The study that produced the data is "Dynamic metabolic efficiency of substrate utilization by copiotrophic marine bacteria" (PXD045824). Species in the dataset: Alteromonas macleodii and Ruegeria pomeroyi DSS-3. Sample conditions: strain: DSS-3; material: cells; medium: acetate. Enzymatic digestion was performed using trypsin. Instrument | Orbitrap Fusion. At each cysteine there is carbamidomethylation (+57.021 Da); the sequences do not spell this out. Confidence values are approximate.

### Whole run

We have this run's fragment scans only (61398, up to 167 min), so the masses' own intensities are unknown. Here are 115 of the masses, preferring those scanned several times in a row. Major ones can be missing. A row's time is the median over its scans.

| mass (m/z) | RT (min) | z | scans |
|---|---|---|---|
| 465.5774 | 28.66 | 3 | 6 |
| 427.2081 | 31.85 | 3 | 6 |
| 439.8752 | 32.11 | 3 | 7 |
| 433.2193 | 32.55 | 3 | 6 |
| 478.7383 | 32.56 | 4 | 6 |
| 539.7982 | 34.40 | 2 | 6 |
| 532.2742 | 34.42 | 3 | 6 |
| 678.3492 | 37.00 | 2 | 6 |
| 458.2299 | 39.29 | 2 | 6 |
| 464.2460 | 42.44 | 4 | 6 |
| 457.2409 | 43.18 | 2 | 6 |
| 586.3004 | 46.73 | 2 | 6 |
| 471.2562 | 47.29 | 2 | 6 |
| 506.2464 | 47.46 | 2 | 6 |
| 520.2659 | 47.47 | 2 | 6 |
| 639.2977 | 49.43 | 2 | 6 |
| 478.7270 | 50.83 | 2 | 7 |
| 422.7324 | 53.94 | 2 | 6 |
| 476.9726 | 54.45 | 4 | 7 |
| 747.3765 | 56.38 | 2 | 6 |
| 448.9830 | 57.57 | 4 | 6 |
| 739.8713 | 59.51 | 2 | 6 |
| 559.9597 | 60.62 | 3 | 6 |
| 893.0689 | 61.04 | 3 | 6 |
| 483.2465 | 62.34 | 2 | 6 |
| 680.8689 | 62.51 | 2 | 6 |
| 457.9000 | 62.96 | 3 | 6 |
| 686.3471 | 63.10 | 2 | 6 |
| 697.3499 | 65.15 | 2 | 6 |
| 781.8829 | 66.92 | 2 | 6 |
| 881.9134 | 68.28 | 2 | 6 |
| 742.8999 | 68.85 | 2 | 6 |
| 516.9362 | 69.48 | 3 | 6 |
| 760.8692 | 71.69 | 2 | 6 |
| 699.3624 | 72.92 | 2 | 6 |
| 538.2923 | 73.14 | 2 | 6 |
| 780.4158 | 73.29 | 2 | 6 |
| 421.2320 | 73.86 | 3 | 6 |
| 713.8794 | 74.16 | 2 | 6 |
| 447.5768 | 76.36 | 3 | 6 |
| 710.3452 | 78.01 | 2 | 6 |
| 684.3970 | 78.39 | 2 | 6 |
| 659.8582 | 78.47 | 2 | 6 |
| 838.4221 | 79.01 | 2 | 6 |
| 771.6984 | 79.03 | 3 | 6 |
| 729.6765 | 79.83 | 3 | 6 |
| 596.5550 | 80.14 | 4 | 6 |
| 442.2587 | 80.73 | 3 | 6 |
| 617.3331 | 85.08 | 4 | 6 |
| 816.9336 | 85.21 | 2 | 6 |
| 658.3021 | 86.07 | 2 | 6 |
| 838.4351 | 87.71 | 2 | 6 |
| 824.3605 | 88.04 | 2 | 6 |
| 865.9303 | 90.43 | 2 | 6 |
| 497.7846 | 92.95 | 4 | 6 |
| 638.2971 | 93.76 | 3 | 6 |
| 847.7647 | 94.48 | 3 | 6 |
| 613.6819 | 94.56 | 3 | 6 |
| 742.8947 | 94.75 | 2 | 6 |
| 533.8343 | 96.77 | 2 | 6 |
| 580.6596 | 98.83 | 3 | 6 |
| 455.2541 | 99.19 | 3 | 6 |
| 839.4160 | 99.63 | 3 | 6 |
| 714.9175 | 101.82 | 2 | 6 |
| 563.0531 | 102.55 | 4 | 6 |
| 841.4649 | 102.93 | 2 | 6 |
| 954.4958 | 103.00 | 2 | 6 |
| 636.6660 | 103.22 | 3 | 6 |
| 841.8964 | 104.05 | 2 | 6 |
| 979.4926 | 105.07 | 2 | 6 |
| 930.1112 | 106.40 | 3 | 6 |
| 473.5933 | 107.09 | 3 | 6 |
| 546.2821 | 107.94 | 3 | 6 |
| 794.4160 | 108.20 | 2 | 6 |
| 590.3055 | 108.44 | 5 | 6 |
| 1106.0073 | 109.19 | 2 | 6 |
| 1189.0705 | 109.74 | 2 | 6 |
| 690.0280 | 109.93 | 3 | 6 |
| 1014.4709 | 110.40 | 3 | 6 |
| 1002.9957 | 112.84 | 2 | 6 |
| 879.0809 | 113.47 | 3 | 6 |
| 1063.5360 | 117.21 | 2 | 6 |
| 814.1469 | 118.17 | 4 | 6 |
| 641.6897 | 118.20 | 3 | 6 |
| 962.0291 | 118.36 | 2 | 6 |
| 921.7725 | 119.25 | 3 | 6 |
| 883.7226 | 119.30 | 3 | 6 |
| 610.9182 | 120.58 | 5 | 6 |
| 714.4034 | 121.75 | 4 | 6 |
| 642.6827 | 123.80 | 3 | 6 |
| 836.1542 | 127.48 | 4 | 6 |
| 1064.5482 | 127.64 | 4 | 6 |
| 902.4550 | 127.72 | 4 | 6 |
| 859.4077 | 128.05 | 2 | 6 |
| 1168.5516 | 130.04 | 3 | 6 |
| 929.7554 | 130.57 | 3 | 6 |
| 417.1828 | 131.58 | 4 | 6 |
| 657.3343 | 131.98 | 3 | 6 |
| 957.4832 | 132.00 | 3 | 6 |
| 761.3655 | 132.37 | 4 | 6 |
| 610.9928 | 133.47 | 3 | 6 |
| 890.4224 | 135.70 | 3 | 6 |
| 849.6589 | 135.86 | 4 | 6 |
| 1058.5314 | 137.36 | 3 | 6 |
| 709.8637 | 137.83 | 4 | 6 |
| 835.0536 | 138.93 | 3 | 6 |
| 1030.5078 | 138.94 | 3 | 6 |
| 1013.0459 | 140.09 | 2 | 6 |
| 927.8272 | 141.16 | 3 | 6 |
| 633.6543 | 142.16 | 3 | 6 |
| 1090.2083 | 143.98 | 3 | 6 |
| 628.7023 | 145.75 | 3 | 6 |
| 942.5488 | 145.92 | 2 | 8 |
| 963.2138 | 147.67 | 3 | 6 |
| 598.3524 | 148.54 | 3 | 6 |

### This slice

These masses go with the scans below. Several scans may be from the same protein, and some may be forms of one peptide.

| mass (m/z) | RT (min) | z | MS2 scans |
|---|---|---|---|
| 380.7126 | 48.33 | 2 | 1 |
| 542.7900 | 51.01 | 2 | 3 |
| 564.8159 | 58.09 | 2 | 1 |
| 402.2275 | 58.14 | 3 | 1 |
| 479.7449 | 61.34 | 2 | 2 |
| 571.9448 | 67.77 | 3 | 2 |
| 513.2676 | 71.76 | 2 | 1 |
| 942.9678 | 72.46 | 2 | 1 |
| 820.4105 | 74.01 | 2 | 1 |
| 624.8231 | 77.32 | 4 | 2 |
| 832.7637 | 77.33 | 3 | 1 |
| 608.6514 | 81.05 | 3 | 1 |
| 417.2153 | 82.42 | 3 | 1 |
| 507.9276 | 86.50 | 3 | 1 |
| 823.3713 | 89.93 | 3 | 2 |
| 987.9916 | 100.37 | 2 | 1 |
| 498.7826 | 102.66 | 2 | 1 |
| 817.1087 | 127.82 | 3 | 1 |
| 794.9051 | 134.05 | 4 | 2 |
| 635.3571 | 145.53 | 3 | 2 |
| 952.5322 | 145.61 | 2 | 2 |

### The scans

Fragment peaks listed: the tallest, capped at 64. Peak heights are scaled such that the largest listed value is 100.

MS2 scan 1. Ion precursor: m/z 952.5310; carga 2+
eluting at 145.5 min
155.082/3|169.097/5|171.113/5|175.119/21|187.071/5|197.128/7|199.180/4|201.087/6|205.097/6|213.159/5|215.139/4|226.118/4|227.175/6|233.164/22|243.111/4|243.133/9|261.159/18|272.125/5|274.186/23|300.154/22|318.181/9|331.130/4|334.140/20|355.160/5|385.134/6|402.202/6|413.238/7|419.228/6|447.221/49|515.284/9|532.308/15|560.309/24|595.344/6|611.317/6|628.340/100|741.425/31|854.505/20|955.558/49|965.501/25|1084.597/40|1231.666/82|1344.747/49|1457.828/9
Call: IFGELLFETLLPQEVR (99%)
From: Uncharacterized protein (SPOA0123, Q5LLA3)
Peak annotations: y1+ (175.119), y2+ (274.186), y5+ (628.340), y6+ (741.425), y7+ (854.505), y8+ (955.558), y9+ (1084.597), y10+ (1231.666), y11+ (1344.747), y12+ (1457.828), b2+ (261.159), b3+ (318.181), b4+ (447.221), b5+ (560.309), y5-NH3+ (611.317), a2+ (233.164), a4+ (419.228), a5+ (532.308), internal GE (187.071), internal TL-H2O (197.128), internal LL-CO (199.180), internal FG (205.097), internal TL (215.139), internal PQ (226.118), internal LL (227.175), internal EL (243.133), internal GEL (300.154), internal FGE (334.140), internal PQE (355.160), internal GELL (413.238)

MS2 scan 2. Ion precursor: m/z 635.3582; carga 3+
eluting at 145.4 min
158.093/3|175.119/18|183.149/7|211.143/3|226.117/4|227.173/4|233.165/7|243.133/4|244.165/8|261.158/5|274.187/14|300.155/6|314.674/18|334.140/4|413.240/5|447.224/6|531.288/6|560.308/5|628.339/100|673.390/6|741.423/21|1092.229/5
Same neutral mass as scan 1, at another charge and at about the same time. Shared peaks include scan 1's b2+, b4+, b5+, y1+, y2+, y5+ and y6+.
Call: IFGELLFETLLPQEVR (99%)
From: Uncharacterized protein (SPOA0123, Q5LLA3)
Peak annotations: y1+ (175.119), y2+ (274.187), y4+ (531.288), y5+ (628.339), y5++ (314.674), y6+ (741.423), b2+ (261.158), b4+ (447.224), b5+ (560.308), b6+ (673.390), y1-NH3+ (158.093), a2+ (233.165), internal LP-CO (183.149), internal LP (211.143), internal PQ (226.117), internal LL (227.173), internal EL (243.133), internal GEL (300.155), internal FGE (334.140), internal GELL (413.240)

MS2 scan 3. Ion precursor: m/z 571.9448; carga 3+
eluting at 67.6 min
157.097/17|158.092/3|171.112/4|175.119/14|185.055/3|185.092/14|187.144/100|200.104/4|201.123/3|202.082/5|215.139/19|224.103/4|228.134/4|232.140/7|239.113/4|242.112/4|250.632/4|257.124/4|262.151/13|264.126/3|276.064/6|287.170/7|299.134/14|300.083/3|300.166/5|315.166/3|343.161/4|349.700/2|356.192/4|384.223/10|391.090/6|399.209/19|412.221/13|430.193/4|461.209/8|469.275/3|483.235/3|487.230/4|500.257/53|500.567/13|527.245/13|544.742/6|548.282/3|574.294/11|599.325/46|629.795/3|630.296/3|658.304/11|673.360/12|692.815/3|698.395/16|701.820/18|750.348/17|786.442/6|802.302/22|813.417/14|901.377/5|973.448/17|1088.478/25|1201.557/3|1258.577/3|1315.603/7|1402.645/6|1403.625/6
Call: TLPSGGIDCDVVTHSR (99%)
From: Uncharacterized protein (SPOA0123, Q5LLA3)
Peak annotations: y1+ (175.119), y2+ (262.151), y3+ (399.209), y4+ (500.257), y4++ (250.632), y5+ (599.325), y5++ (300.166), y6+ (698.395), y6++ (349.700), y7+ (813.417), y8+ (973.448), y8++ (487.230), y9+ (1088.478), y9++ (544.742), y10+ (1201.557), y11+ (1258.577), y11++ (629.795), y12++ (658.304), y13+ (1402.645), y13++ (701.820), y14++ (750.348), y14+++ (500.567), b2+ (215.139), y1-NH3+ (158.092), y4-NH3+ (483.235), y13-H2O++ (692.815), a2+ (187.144), internal GI (171.112), internal PS (185.092), internal VT (201.123), internal SGG (202.082), internal PSG-H2O (224.103), internal TH (239.113), internal PSG (242.112), internal DC (276.064), internal PSGG (299.134), internal SGGI (315.166), internal GGID (343.161), internal DCD (391.090), internal PSGGI (412.221), internal PSGGID (527.245), y11++ isotope (630.296)
Looks chimeric with: VGAQLVIGGDGR, 2+, precursor 571.32. Ions: b2+ (157.097), b3+ (228.134), y2+ (232.140), b4+ (356.192), y5+ (461.209), b5+ (469.275), y6+ (574.294), y7+ (673.360), y8+ (786.442)

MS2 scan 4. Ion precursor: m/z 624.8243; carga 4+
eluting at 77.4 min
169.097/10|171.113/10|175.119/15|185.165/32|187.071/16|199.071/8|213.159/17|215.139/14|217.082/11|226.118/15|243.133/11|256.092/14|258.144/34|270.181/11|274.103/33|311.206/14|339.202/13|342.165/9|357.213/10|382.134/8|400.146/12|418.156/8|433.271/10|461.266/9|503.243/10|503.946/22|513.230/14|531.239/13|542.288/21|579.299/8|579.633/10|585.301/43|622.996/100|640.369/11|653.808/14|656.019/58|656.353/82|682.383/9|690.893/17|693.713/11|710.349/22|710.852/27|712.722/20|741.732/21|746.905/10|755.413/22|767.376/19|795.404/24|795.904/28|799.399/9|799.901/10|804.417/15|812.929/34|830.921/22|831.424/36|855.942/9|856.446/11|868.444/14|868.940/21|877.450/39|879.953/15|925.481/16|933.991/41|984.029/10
Call: SGESGLVLEDETGNSRPLGGRPLR (98%)
From: Uncharacterized protein (SPOA0123, Q5LLA3)
Peak annotations: y1+ (175.119), y8++ (433.271), y12++ (640.369), y13++ (690.893), y14++ (755.413), y14+++ (503.946), y15++ (812.929), y15+++ (542.288), y16++ (877.450), y16+++ (585.301), y17++ (933.991), y17+++ (622.996), y18+++ (656.019), y19+++ (693.713), y20+++ (712.722), y21+++ (741.732), b3+ (274.103), b5+ (418.156), b6+ (531.239), y13-NH3++ (682.383), y14-NH3++ (746.905), y15-NH3++ (804.417), y16-H2O++ (868.444), y16-NH3++ (868.940), y17-NH3++ (925.481), b3-H2O+ (256.092), b5-H2O+ (400.146), b6-H2O+ (513.230), a6+ (503.243), internal GL (171.113), internal LV-CO (185.165), internal GE (187.071), internal ES-H2O (199.071), internal LV (213.159), internal LE-CO (215.139), internal ES (217.082), internal LE (243.133), internal SGL (258.144), internal GLV (270.181), internal SGLV (357.213), y18+++ isotope (656.353)

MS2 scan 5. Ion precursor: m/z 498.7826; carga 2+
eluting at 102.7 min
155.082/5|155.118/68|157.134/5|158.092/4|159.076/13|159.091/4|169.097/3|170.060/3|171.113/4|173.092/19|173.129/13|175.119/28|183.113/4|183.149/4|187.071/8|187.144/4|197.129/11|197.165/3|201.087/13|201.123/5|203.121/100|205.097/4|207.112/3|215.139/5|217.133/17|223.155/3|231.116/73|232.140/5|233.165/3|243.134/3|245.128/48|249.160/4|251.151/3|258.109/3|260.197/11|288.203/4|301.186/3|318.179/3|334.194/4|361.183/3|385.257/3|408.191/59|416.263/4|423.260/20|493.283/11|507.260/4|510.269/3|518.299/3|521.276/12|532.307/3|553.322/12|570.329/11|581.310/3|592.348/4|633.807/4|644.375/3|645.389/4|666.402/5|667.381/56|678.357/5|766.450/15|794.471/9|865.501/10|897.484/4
Call: VMVPFYLK (99%)
From: Uncharacterized protein (SPOA0123, Q5LLA3)
Peak annotations: y2+ (260.197), y3+ (423.260), y4+ (570.329), y5+ (667.381), y5++ (334.194), y6+ (766.450), y7+ (897.484), b2+ (231.116), a2+ (203.121), internal PFY (408.191), internal VPFY (507.260), internal PFYL (521.276)

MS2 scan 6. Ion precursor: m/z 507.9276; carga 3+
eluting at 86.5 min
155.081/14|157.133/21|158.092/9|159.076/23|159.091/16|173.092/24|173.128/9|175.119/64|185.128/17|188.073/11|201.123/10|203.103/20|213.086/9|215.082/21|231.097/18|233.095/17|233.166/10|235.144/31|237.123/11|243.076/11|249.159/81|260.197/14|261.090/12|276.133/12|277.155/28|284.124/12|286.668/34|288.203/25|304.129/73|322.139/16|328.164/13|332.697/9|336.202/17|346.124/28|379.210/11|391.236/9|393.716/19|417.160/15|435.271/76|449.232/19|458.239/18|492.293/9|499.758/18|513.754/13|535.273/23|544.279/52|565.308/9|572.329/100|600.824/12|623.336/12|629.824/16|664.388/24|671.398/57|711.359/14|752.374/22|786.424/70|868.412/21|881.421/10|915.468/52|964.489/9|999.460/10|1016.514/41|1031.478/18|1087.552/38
Call: GTYLATEDVHFIR (99%)
From: Uncharacterized protein (SPOA0123, Q5LLA3)
Peak annotations: y1+ (175.119), y2+ (288.203), y3+ (435.271), y4+ (572.329), y4++ (286.668), y5+ (671.398), y5++ (336.202), y6+ (786.424), y6++ (393.716), y7+ (915.468), y7++ (458.239), y8+ (1016.514), y9+ (1087.552), y9++ (544.279), y10++ (600.824), b2+ (159.076), b3+ (322.139), y1-NH3+ (158.092), y7-H2O++ (449.232), y8-H2O++ (499.758), y9-H2O++ (535.273), b3-H2O+ (304.129), internal AT-H2O (155.081), internal LA-CO (157.133), internal AT (173.092), internal LA (185.128), internal TE-CO (203.103), internal TE-H2O (213.086), internal TE (231.097), internal YL-CO (249.159), internal YL (277.155), internal TED (346.124), internal ATED (417.160)
Looks chimeric with: MEEMLFGR, 2+, precursor 506.73. Ions: b2+ (261.090), y3+ (379.210), y4+ (492.293), y5+ (623.336), y6+ (752.374), y7+ (881.421)

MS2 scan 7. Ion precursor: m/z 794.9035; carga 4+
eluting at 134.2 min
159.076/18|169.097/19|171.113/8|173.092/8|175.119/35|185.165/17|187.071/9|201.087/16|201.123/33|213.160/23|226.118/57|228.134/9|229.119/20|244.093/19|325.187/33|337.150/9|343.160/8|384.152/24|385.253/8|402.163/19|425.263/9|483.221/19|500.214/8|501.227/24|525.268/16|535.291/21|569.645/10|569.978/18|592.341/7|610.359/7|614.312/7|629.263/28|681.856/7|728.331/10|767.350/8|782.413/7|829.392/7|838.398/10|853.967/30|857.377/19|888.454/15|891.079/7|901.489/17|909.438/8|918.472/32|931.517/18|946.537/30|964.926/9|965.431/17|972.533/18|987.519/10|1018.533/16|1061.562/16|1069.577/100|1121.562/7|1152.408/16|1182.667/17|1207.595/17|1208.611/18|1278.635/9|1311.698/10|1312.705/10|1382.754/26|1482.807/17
Call: SADGAVLPAMAEEVEPQVAELPAFETVLHR (99%)
From: Uncharacterized protein (SPOA0123, Q5LLA3)
Peak annotations: y1+ (175.119), y3+ (425.263), y7+ (901.489), y8+ (972.533), y9+ (1069.577), y9++ (535.291), y10+ (1182.667), y11+ (1311.698), y12+ (1382.754), y15++ (853.967), y15+++ (569.645), y16++ (918.472), b2+ (159.076), b5+ (402.163), b6+ (501.227), b7+ (614.312), b9+ (782.413), b5-H2O+ (384.152), b6-H2O+ (483.221), internal GAV (228.134), internal ADG (244.093), internal PQV (325.187), internal DGAV (343.160), internal PAMAE (500.214), internal PQVAE (525.268), internal PAMAEE (629.263), y15+++ isotope (569.978), y11+ isotope (1312.705)

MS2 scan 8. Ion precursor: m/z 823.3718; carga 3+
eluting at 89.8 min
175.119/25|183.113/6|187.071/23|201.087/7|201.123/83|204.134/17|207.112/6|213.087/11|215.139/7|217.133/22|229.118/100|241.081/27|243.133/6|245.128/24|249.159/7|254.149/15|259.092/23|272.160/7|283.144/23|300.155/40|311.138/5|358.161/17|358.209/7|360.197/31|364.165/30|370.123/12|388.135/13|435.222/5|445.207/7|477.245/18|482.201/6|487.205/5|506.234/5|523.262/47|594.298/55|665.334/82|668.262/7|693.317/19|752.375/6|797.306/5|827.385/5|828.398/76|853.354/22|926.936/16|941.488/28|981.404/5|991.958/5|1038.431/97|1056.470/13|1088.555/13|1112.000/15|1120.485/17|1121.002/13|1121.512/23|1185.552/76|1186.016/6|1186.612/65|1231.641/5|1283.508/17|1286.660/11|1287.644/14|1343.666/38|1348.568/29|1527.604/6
Call: VEEEEAEDGHGTPFLYAAYGGAR (99%)
From: Uncharacterized protein (SPOA0123, Q5LLA3)
Peak annotations: y1+ (175.119), y4+ (360.197), y5+ (523.262), y6+ (594.298), y7+ (665.334), y8+ (828.398), y9+ (941.488), y10+ (1088.555), y12+ (1286.660), y13+ (1343.666), y18++ (926.936), y21++ (1120.485), b2+ (229.118), b3+ (358.161), b4+ (487.205), b12+ (1283.508), b14+ (1527.604), b21++ (1112.000), y5-NH3+ (506.234), a2+ (201.123), internal EA (201.087), internal PF-CO (217.133), internal EE-H2O (241.081), internal PF (245.128), internal EE (259.092), internal PFL (358.209), internal EEE-H2O (370.123), internal EEE (388.135)
Looks chimeric with: EGIYFGQCSELCGK, 2+, precursor 824.36. Ions: b2+ (187.071), y2+ (204.134), b3+ (300.155), y3+ (364.165), y4+ (477.245), y7+ (853.354), y9+ (1038.431), y11+ (1348.568)

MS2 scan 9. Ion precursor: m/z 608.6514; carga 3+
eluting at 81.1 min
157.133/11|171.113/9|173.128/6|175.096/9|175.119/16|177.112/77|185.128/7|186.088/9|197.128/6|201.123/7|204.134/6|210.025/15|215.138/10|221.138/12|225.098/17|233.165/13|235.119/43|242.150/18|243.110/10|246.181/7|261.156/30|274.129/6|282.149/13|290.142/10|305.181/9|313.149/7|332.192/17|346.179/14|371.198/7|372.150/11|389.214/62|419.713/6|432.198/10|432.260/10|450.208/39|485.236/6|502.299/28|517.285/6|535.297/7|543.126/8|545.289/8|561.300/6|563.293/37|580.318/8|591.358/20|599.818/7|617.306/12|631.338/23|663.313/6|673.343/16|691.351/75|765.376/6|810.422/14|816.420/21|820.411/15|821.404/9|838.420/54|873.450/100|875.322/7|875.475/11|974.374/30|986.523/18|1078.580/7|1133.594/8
Call: HPSGAIQFIGGQEIGAGGK (99%)
From: Uncharacterized protein (SPOA0123, Q5LLA3)
Peak annotations: y2+ (204.134), y3+ (261.156), y4+ (332.192), y5+ (389.214), y6+ (502.299), y7+ (631.338), y9+ (816.420), y10+ (873.450), y11+ (986.523), y12+ (1133.594), b2+ (235.119), b5+ (450.208), b6+ (563.293), b6++ (282.149), b7+ (691.351), b7++ (346.179), b8+ (838.420), b8++ (419.713), y8-H2O++ (371.198), b5-H2O+ (432.198), b7-H2O+ (673.343), b8-H2O+ (820.411), a6+ (535.297), a8+ (810.422), internal AI-CO (157.133), internal IG (171.113), internal AI (185.128), internal GQ (186.088), internal IQ (242.150), internal GGQ (243.110), internal PSGA (313.149), internal GGQE (372.150)

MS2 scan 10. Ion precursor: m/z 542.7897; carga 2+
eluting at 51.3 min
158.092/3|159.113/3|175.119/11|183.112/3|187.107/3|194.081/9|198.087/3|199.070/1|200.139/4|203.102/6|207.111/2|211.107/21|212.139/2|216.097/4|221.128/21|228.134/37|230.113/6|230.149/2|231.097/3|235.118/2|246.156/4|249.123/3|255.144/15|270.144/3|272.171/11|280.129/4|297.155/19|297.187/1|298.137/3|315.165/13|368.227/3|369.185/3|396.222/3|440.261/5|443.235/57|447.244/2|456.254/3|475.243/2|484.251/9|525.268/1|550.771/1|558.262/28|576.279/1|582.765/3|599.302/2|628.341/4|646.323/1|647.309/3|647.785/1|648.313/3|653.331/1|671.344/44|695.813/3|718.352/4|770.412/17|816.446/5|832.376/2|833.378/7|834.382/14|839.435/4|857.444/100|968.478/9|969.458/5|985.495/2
Call: VQSVLDGNPR (99%)
From: Uncharacterized protein (SPOA0123, Q5LLA3)
Peak annotations: y1+ (175.119), y2+ (272.171), y4+ (443.235), y5+ (558.262), y6+ (671.344), y7+ (770.412), y8+ (857.444), y9+ (985.495), b2+ (228.134), b3+ (315.165), y1-NH3+ (158.092), y2-NH3+ (255.144), y3-NH3+ (369.185), y6-H2O+ (653.331), y8-H2O+ (839.435), y9-NH3+ (968.478), y9-H2O++ (484.251), b2-NH3+ (211.107), b3-H2O+ (297.155), b3-NH3+ (298.137), b4-H2O+ (396.222), a2+ (200.139), internal SV-CO (159.113), internal SV (187.107), internal QS-H2O (198.087), internal QS (216.097)

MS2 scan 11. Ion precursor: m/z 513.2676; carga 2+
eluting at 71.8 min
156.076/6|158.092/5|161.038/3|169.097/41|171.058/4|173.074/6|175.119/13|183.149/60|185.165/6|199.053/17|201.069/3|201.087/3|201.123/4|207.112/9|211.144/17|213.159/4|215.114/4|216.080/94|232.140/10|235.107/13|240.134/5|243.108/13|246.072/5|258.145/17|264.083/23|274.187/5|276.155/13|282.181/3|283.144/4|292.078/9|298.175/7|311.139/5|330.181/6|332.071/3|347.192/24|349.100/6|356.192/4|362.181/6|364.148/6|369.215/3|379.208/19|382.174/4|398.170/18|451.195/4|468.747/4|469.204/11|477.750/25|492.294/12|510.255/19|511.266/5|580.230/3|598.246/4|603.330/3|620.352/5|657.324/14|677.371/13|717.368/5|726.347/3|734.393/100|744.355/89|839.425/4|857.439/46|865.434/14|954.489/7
Call: APISFYAEK (99%)
From: Uncharacterized protein (SPOA0123, Q5LLA3)
Peak annotations: y2+ (276.155), y3+ (347.192), y4+ (510.255), y5+ (657.324), y6+ (744.355), y7+ (857.439), y8+ (954.489), y8++ (477.750), b2+ (169.097), b3+ (282.181), b4+ (369.215), y2-H2O+ (258.145), y6-H2O+ (726.347), y7-H2O+ (839.425), y8-H2O++ (468.747), internal PIS (298.175), internal YAE (364.148), internal FYA (382.174), internal SFY (398.170), internal SFYA (469.204)
Looks chimeric with: CMGGQIFGR, 2+, precursor 513.24. Ions: y1+ (175.119), y2+ (232.140), b2+ (292.078), b3+ (349.100), y3+ (379.208), y4+ (492.294), y5+ (620.352), y6+ (677.371), y7+ (734.393), y8+ (865.434)

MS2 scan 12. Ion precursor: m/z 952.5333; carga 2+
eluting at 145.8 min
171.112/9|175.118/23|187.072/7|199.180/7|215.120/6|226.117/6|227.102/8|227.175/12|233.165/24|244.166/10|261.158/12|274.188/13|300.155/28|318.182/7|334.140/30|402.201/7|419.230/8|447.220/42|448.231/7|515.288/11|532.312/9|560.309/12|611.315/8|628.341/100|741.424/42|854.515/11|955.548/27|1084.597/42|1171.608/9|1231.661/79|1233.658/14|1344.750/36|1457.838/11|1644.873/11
The same neutral mass as scan 2, at another charge and at about the same time. The peaks in common include scan 2's b2+, b4+, b5+, y1+, y2+, y5+ and y6+.
Call: IFGELLFETLLPQEVR (99%)
From: Uncharacterized protein (SPOA0123, Q5LLA3)
Peak annotations: y1+ (175.118), y2+ (274.188), y5+ (628.341), y6+ (741.424), y7+ (854.515), y8+ (955.548), y9+ (1084.597), y10+ (1231.661), y11+ (1344.750), y12+ (1457.838), b2+ (261.158), b3+ (318.182), b4+ (447.220), b5+ (560.309), y5-NH3+ (611.315), a2+ (233.165), a4+ (419.230), a5+ (532.312), internal GE (187.072), internal LL-CO (199.180), internal PQ (226.117), internal LL (227.175), internal GEL (300.155), internal FGE (334.140)

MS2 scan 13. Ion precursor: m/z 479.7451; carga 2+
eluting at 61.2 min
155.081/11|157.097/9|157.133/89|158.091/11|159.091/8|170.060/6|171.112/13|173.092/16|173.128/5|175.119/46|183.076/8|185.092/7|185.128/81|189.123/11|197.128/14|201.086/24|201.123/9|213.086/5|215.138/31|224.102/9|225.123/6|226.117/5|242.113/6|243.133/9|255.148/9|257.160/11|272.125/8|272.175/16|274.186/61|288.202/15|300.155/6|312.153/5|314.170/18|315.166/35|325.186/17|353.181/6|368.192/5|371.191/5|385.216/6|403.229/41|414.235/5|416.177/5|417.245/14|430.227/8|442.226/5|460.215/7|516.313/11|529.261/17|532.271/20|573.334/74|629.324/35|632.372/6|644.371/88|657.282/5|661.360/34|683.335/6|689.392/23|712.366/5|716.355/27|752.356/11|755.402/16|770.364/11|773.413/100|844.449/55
Call: ELSPDELR (99%)
From: Uncharacterized protein (SPOA0123, Q5LLA3)
Peak annotations: y1+ (175.119), y2+ (288.202), y3+ (417.245), y4+ (532.271), y5+ (629.324), y5++ (315.166), y6+ (716.355), b2+ (243.133), y1-NH3+ (158.091), b2-H2O+ (225.123), b3-H2O+ (312.153), a2+ (215.138)
Looks chimeric with: LAEAGIEVR, 2+, precursor 479.27. Ions: b2+ (185.128), y2+ (274.186), b3+ (314.170), y3+ (403.229), b5+ (442.226), y4+ (516.313), y5+ (573.334), y6+ (644.371), y7+ (773.413), y8+ (844.449)

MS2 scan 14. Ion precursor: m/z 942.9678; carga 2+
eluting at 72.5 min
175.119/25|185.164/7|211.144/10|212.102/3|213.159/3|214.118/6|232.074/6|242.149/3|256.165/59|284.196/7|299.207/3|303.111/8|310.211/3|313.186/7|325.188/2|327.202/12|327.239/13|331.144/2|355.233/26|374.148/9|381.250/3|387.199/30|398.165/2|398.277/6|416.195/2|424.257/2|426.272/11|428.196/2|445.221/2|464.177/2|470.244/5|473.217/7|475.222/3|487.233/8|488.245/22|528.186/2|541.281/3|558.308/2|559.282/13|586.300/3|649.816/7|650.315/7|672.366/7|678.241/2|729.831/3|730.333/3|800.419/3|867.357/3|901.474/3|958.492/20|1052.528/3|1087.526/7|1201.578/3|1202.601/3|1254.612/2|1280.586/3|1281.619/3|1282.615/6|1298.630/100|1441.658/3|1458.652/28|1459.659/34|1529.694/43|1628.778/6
Call: AALVACPNEGTQLATPDR selected as M+1 (99%)
From: Uncharacterized protein (SPOA0123, Q5LLA3)
Peak annotations: y1+ (175.119), y3+ (387.199), y4+ (488.245), y5+ (559.282), y6+ (672.366), y7+ (800.419), y8+ (901.474), y9+ (958.492), y10+ (1087.526), y11+ (1201.578), y12+ (1298.630), y12++ (649.816), y13+ (1458.652), y13++ (729.831), y14+ (1529.694), y15+ (1628.778), b3+ (256.165), b4+ (355.233), b5+ (426.272), b6+ (586.300), y12-NH3+ (1281.619), a4+ (327.239), a5+ (398.277), a6+ (558.308), internal LV-CO (185.164), internal PN (212.102), internal LV (213.159), internal AC (232.074), internal QL (242.149), internal ALV (284.196), internal QLA (313.186), internal VAC (331.144), internal PNEG (398.165), internal VACP (428.196), y12++ isotope (650.315), y13++ isotope (730.333), y12-NH3+ isotope (1282.615), y13+ isotope (1459.659)

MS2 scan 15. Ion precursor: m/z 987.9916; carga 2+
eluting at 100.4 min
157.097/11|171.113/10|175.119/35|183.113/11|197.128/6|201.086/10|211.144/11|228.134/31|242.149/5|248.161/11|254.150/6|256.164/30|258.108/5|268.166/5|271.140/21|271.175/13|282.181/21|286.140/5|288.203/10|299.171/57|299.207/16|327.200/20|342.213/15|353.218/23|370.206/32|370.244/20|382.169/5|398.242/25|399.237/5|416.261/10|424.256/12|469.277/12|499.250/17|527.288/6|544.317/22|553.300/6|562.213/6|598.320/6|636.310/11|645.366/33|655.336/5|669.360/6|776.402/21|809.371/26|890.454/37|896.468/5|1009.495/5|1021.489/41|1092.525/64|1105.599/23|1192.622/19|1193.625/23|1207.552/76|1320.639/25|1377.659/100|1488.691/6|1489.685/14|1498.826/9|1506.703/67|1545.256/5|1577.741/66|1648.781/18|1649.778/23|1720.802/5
Call: VGVAAAEGLDAMNMTGAQIR (99%)
From: Uncharacterized protein (SPOA0123, Q5LLA3)
Peak annotations: y1+ (175.119), y2+ (288.203), y3+ (416.261), y5+ (544.317), y6+ (645.366), y7+ (776.402), y8+ (890.454), y9+ (1021.489), y10+ (1092.525), y11+ (1207.552), y12+ (1320.639), y13+ (1377.659), y14+ (1506.703), y15+ (1577.741), y16+ (1648.781), b2+ (157.097), b3+ (256.164), b4+ (327.200), b5+ (398.242), b6+ (469.277), b7+ (598.320), b8+ (655.336), b16+ (1488.691), y2-NH3+ (271.175), y3-NH3+ (399.237), y5-NH3+ (527.288), y14-NH3+ (1489.685), a4+ (299.207), a5+ (370.244), internal VA (171.113), internal AE (201.086), internal GVA (228.134), internal QI (242.149), internal AEG (258.108), internal GLD (286.140), internal GVAA (299.171), internal GAQI (370.206), y16+ isotope (1649.778)

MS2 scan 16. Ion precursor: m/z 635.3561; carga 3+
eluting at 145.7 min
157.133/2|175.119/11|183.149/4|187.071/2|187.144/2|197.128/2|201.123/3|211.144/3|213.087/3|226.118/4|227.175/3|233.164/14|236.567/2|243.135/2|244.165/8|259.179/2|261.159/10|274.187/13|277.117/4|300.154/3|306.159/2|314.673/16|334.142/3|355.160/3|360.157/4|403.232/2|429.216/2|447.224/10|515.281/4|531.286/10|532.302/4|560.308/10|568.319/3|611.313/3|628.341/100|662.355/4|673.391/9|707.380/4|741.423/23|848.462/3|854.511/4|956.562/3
The same neutral mass as scan 1, at another charge and at about the same time. Recurring here: that scan's b2+, b4+, b5+, y1+, y2+, y5+, y6+ and y7+.
Call: IFGELLFETLLPQEVR (99%)
From: Uncharacterized protein (SPOA0123, Q5LLA3)
Peak annotations: y1+ (175.119), y2+ (274.187), y3+ (403.232), y4+ (531.286), y5+ (628.341), y5++ (314.673), y6+ (741.423), y7+ (854.511), b2+ (261.159), b4+ (447.224), b5+ (560.308), b6+ (673.391), y5-NH3+ (611.313), y5-NH3++ (306.159), b4-H2O+ (429.216), a2+ (233.164), internal LP-CO (183.149), internal GE (187.071), internal LP (211.144), internal PQ (226.118), internal LL (227.175), internal EL (243.135), internal FE (277.117), internal GEL (300.154), internal FGE (334.142), internal PQE (355.160)

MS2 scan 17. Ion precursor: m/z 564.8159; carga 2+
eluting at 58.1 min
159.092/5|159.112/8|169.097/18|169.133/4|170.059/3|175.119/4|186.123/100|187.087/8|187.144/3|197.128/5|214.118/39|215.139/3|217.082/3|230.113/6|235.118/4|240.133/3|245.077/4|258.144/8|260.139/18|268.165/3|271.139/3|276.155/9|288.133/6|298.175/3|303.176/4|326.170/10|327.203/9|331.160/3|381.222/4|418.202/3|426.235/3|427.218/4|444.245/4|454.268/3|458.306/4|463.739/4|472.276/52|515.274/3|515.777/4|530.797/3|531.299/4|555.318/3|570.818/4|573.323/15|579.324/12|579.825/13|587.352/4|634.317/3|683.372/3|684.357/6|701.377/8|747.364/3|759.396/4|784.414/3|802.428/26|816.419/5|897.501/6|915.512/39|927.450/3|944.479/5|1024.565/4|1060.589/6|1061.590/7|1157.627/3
Call: NVLTQTPVEK (99%)
From: Uncharacterized protein (SPOA0123, Q5LLA3)
Peak annotations: y2+ (276.155), y4+ (472.276), y5+ (573.323), y6+ (701.377), y7+ (802.428), y8+ (915.512), b2+ (214.118), b3+ (327.203), y2-H2O+ (258.144), y4-H2O+ (454.268), y5-H2O+ (555.318), y6-H2O+ (683.372), y6-NH3+ (684.357), y7-H2O+ (784.414), y8-H2O+ (897.501), a2+ (186.123), internal PV-CO (169.133), internal LT-CO (187.144), internal PV (197.128), internal LT (215.139), internal TQ (230.113), internal TPV (298.175), internal PVE (326.170), internal TQT (331.160), internal QTPV (426.235), internal TPVE (427.218), internal LTQT (444.245)

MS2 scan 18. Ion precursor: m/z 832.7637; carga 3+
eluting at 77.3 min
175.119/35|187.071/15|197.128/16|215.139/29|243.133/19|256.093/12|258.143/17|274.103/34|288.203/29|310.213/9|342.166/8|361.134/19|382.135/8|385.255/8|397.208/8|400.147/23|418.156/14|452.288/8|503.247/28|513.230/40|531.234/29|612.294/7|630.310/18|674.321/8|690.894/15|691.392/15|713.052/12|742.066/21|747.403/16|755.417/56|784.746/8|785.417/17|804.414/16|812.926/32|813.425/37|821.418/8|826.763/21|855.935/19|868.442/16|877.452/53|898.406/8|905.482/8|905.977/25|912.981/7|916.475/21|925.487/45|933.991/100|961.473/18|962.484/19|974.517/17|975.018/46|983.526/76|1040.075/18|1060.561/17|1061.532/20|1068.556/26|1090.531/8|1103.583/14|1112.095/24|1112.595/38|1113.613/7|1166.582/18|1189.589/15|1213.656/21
The same neutral mass as scan 4, in a different charge state and at about the same time. Shared peaks include scan 4's b3+, b5+, y1+, y13++, y14++, y15++, y16++ and y17++.
Call: SGESGLVLEDETGNSRPLGGRPLR (99%)
From: Uncharacterized protein (SPOA0123, Q5LLA3)
Peak annotations: y1+ (175.119), y2+ (288.203), y3+ (385.255), y13++ (690.894), y14++ (755.417), y15++ (812.926), y16++ (877.452), y17++ (933.991), y18++ (983.526), y19++ (1040.075), y21++ (1112.095), y22+++ (784.746), b3+ (274.103), b4+ (361.134), b5+ (418.156), b7+ (630.310), y15-NH3++ (804.414), y16-H2O++ (868.442), y17-NH3++ (925.487), y18-H2O++ (974.517), y18-NH3++ (975.018), y21-NH3++ (1103.583), b3-H2O+ (256.093), b5-H2O+ (400.147), b6-H2O+ (513.230), b7-H2O+ (612.294), precursor-H2O+++ (826.763), internal GE (187.071), internal LE-CO (215.139), internal LE (243.133), internal SGL (258.143), y13++ isotope (691.392), y15++ isotope (813.425), y21++ isotope (1112.595)

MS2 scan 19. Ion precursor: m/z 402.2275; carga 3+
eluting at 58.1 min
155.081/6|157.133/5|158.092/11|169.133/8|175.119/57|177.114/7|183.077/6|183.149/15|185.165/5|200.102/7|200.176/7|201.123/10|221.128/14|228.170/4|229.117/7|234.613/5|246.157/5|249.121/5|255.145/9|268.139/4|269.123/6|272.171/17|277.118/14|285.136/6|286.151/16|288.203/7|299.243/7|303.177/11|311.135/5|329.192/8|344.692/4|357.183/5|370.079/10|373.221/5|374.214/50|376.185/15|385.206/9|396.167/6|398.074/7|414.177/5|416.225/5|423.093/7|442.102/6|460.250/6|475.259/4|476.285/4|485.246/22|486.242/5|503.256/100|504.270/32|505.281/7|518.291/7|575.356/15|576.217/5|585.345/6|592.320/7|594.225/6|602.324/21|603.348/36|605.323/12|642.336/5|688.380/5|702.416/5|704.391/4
Call: KVFEVVEAQR (99%)
From: Uncharacterized protein (SPOA0123, Q5LLA3)
Peak annotations: y1+ (175.119), y2+ (303.177), y3+ (374.214), y4+ (503.256), y5+ (602.324), b2+ (228.170), b5+ (603.348), b6+ (702.416), y1-NH3+ (158.092), y2-NH3+ (286.151), y4-H2O+ (485.246), a2+ (200.176), a5+ (575.356), internal AQ (200.102), internal EV-CO (201.123), internal EV (229.117), internal FE-CO (249.121), internal FE (277.118), internal VFE (376.185)

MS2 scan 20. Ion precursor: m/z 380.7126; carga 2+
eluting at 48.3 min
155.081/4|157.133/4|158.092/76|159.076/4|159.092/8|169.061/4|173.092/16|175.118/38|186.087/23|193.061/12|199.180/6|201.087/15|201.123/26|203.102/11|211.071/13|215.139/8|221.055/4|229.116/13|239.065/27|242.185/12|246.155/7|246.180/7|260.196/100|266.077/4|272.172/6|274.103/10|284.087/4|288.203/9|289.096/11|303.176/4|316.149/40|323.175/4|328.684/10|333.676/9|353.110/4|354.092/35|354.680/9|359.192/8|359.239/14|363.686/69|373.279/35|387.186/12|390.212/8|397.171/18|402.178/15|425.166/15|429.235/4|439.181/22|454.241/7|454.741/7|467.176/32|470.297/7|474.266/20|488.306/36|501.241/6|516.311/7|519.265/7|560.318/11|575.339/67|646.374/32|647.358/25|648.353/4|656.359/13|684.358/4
Call: NASDILK (99%)
From: Uncharacterized protein (SPOA0123, Q5LLA3)
Peak annotations: y2+ (260.196), y3+ (373.279), y4+ (488.306), y5+ (575.339), y6+ (646.374), b2+ (186.087), y2-H2O+ (242.185), y4-H2O+ (470.297), b2-NH3+ (169.061), a2+ (158.092), internal ASD (274.103), internal SDI (316.149), internal ASDI (387.186), internal SDIL (429.235)

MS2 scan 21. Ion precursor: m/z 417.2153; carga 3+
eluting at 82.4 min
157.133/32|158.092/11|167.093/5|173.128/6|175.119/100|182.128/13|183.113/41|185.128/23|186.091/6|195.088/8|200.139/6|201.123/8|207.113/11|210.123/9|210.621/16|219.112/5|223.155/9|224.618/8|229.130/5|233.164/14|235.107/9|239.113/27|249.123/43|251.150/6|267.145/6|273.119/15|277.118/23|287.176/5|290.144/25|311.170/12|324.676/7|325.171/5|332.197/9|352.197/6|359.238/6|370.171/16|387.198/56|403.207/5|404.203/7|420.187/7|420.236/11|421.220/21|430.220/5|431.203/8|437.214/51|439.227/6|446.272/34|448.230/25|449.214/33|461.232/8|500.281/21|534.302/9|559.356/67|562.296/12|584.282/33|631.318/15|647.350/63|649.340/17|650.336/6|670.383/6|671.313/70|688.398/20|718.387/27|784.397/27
Call: QVTHISFFDR (99%)
From: Uncharacterized protein (SPOA0123, Q5LLA3)
Peak annotations: y1+ (175.119), y2+ (290.144), y3+ (437.214), y3++ (219.112), y4+ (584.282), y5+ (671.313), y6+ (784.397), y7++ (461.232), y1-NH3+ (158.092), y2-NH3+ (273.119), y3-NH3+ (420.187), b2-H2O+ (210.123), b3-H2O+ (311.170), b4-H2O+ (448.230), b4-NH3+ (449.214), b4-H2O++ (224.618), b5-NH3+ (562.296), b6-H2O++ (324.676), b6-NH3++ (325.171), a2+ (200.139), internal THI (352.197), internal THIS (439.227)
Looks chimeric with: LAFLPDR, 2+, precursor 416.24. Ions: b2+ (185.128), b3+ (332.197), y3+ (387.198), y4+ (500.281), y5+ (647.350), y6+ (718.387)

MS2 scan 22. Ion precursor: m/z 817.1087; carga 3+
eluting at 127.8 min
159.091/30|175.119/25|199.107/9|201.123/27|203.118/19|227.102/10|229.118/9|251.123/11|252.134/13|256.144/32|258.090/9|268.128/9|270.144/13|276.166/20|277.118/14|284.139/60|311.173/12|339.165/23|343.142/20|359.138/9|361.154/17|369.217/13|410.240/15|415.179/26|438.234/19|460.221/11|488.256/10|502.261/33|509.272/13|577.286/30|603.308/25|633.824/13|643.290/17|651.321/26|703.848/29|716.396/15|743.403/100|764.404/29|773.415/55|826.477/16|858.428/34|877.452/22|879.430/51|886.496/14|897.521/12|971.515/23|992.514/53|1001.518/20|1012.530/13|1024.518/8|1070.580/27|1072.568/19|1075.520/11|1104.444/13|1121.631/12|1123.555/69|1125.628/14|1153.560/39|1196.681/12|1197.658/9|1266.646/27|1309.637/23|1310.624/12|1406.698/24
Call: LAAHPNSSVFELIVLDPEQITR (90%)
From: Uncharacterized protein (SPOA0123, Q5LLA3)
Peak annotations: y1+ (175.119), y2+ (276.166), y6+ (743.403), y7+ (858.428), y8+ (971.515), y9+ (1070.580), b9+ (877.452), b10+ (1024.518), b11+ (1153.560), b11++ (577.286), b12+ (1266.646), b12++ (633.824)
Looks chimeric with: VTCVPCTPEFWADLGLTPETR, 3+, precursor 817.06. Ions: b2+ (201.123), b3+ (361.154), b4+ (460.221), y4+ (502.261), y5+ (603.308), y6+ (716.396), y7+ (773.415), y8+ (886.496), y9+ (1001.518), y10+ (1072.568)

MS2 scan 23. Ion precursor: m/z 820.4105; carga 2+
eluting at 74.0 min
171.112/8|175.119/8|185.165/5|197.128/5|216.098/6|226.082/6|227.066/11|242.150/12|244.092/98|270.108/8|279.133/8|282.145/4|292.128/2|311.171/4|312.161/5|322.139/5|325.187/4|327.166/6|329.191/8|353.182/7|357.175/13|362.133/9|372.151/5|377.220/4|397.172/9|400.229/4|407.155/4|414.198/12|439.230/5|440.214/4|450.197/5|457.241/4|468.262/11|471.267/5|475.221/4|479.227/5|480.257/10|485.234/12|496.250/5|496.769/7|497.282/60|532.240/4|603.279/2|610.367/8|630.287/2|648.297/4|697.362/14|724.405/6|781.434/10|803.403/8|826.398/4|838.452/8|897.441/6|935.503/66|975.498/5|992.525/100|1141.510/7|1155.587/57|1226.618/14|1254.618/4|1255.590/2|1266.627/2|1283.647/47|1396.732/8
Call: DQIGAYGPGGNIPAGPR (99%)
From: Uncharacterized protein (SPOA0123, Q5LLA3)
Peak annotations: y1+ (175.119), y3+ (329.191), y4+ (400.229), y5+ (497.282), y6+ (610.367), y7+ (724.405), y8+ (781.434), y9+ (838.452), y10+ (935.503), y11+ (992.525), y11++ (496.769), y12+ (1155.587), y13+ (1226.618), y14+ (1283.647), y15+ (1396.732), b2+ (244.092), b3+ (357.175), b4+ (414.198), b5+ (485.234), b6+ (648.297), y5-NH3+ (480.257), y11-NH3+ (975.498), y14-NH3+ (1266.627), b2-H2O+ (226.082), b2-NH3+ (227.066), b4-NH3+ (397.172), b6-H2O+ (630.287), a2+ (216.098), a5+ (457.241), internal IG (171.112), internal QI (242.150), internal GAY (292.128), internal NIP (325.187), internal PGGNI (439.230)
Looks chimeric with: VLTALDEAEPEPQAR, 2+, precursor 819.92. Ions: y4+ (471.267), y6+ (697.362), y7+ (826.398), y8+ (897.441), y10+ (1141.510)

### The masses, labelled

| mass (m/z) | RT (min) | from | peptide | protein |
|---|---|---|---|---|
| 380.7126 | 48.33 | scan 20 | NASDILK | Uncharacterized protein (Q5LLA3) |
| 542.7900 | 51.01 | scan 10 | VQSVLDGNPR | Uncharacterized protein (Q5LLA3) |
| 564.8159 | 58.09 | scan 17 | NVLTQTPVEK | Uncharacterized protein (Q5LLA3) |
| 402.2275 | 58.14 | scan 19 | KVFEVVEAQR | Uncharacterized protein (Q5LLA3) |
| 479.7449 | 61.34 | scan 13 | ELSPDELR | Uncharacterized protein (Q5LLA3) |
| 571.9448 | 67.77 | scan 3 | TLPSGGIDCDVVTHSR | Uncharacterized protein (Q5LLA3) |
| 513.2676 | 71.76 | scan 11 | APISFYAEK | Uncharacterized protein (Q5LLA3) |
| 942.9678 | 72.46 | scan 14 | AALVACPNEGTQLATPDR selected as M+1 | Uncharacterized protein (Q5LLA3) |
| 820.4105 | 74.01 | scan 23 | DQIGAYGPGGNIPAGPR | Uncharacterized protein (Q5LLA3) |
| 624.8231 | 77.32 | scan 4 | SGESGLVLEDETGNSRPLGGRPLR | Uncharacterized protein (Q5LLA3) |
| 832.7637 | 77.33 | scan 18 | SGESGLVLEDETGNSRPLGGRPLR | Uncharacterized protein (Q5LLA3) |
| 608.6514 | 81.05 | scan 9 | HPSGAIQFIGGQEIGAGGK | Uncharacterized protein (Q5LLA3) |
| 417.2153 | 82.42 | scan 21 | QVTHISFFDR | Uncharacterized protein (Q5LLA3) |
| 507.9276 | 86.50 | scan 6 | GTYLATEDVHFIR | Uncharacterized protein (Q5LLA3) |
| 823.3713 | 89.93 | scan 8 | VEEEEAEDGHGTPFLYAAYGGAR | Uncharacterized protein (Q5LLA3) |
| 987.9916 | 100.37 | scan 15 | VGVAAAEGLDAMNMTGAQIR | Uncharacterized protein (Q5LLA3) |
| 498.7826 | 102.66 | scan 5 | VMVPFYLK | Uncharacterized protein (Q5LLA3) |
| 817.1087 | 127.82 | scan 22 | LAAHPNSSVFELIVLDPEQITR | Uncharacterized protein (Q5LLA3) |
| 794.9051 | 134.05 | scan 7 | SADGAVLPAMAEEVEPQVAELPAFETVLHR | Uncharacterized protein (Q5LLA3) |
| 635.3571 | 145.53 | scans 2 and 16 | IFGELLFETLLPQEVR | Uncharacterized protein (Q5LLA3) |
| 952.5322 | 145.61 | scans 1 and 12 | IFGELLFETLLPQEVR | Uncharacterized protein (Q5LLA3) |

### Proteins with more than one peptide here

- Scans 1, 2, 3, 4, 5, 6, 7, 8, 9, 10, 11, 12, 13, 14, 15, 16, 17, 18, 19, 20, 21, 22 and 23: 19 peptides of Uncharacterized protein (SPOA0123, Q5LLA3). These scans cover residues 66-75, 108-126, 146-154, 279-301, 327-344, 381-400, 465-491, 523-552, 566-587, 593-623, 661-670, 673-696, 735-757 and 838-861 of its 986 residues.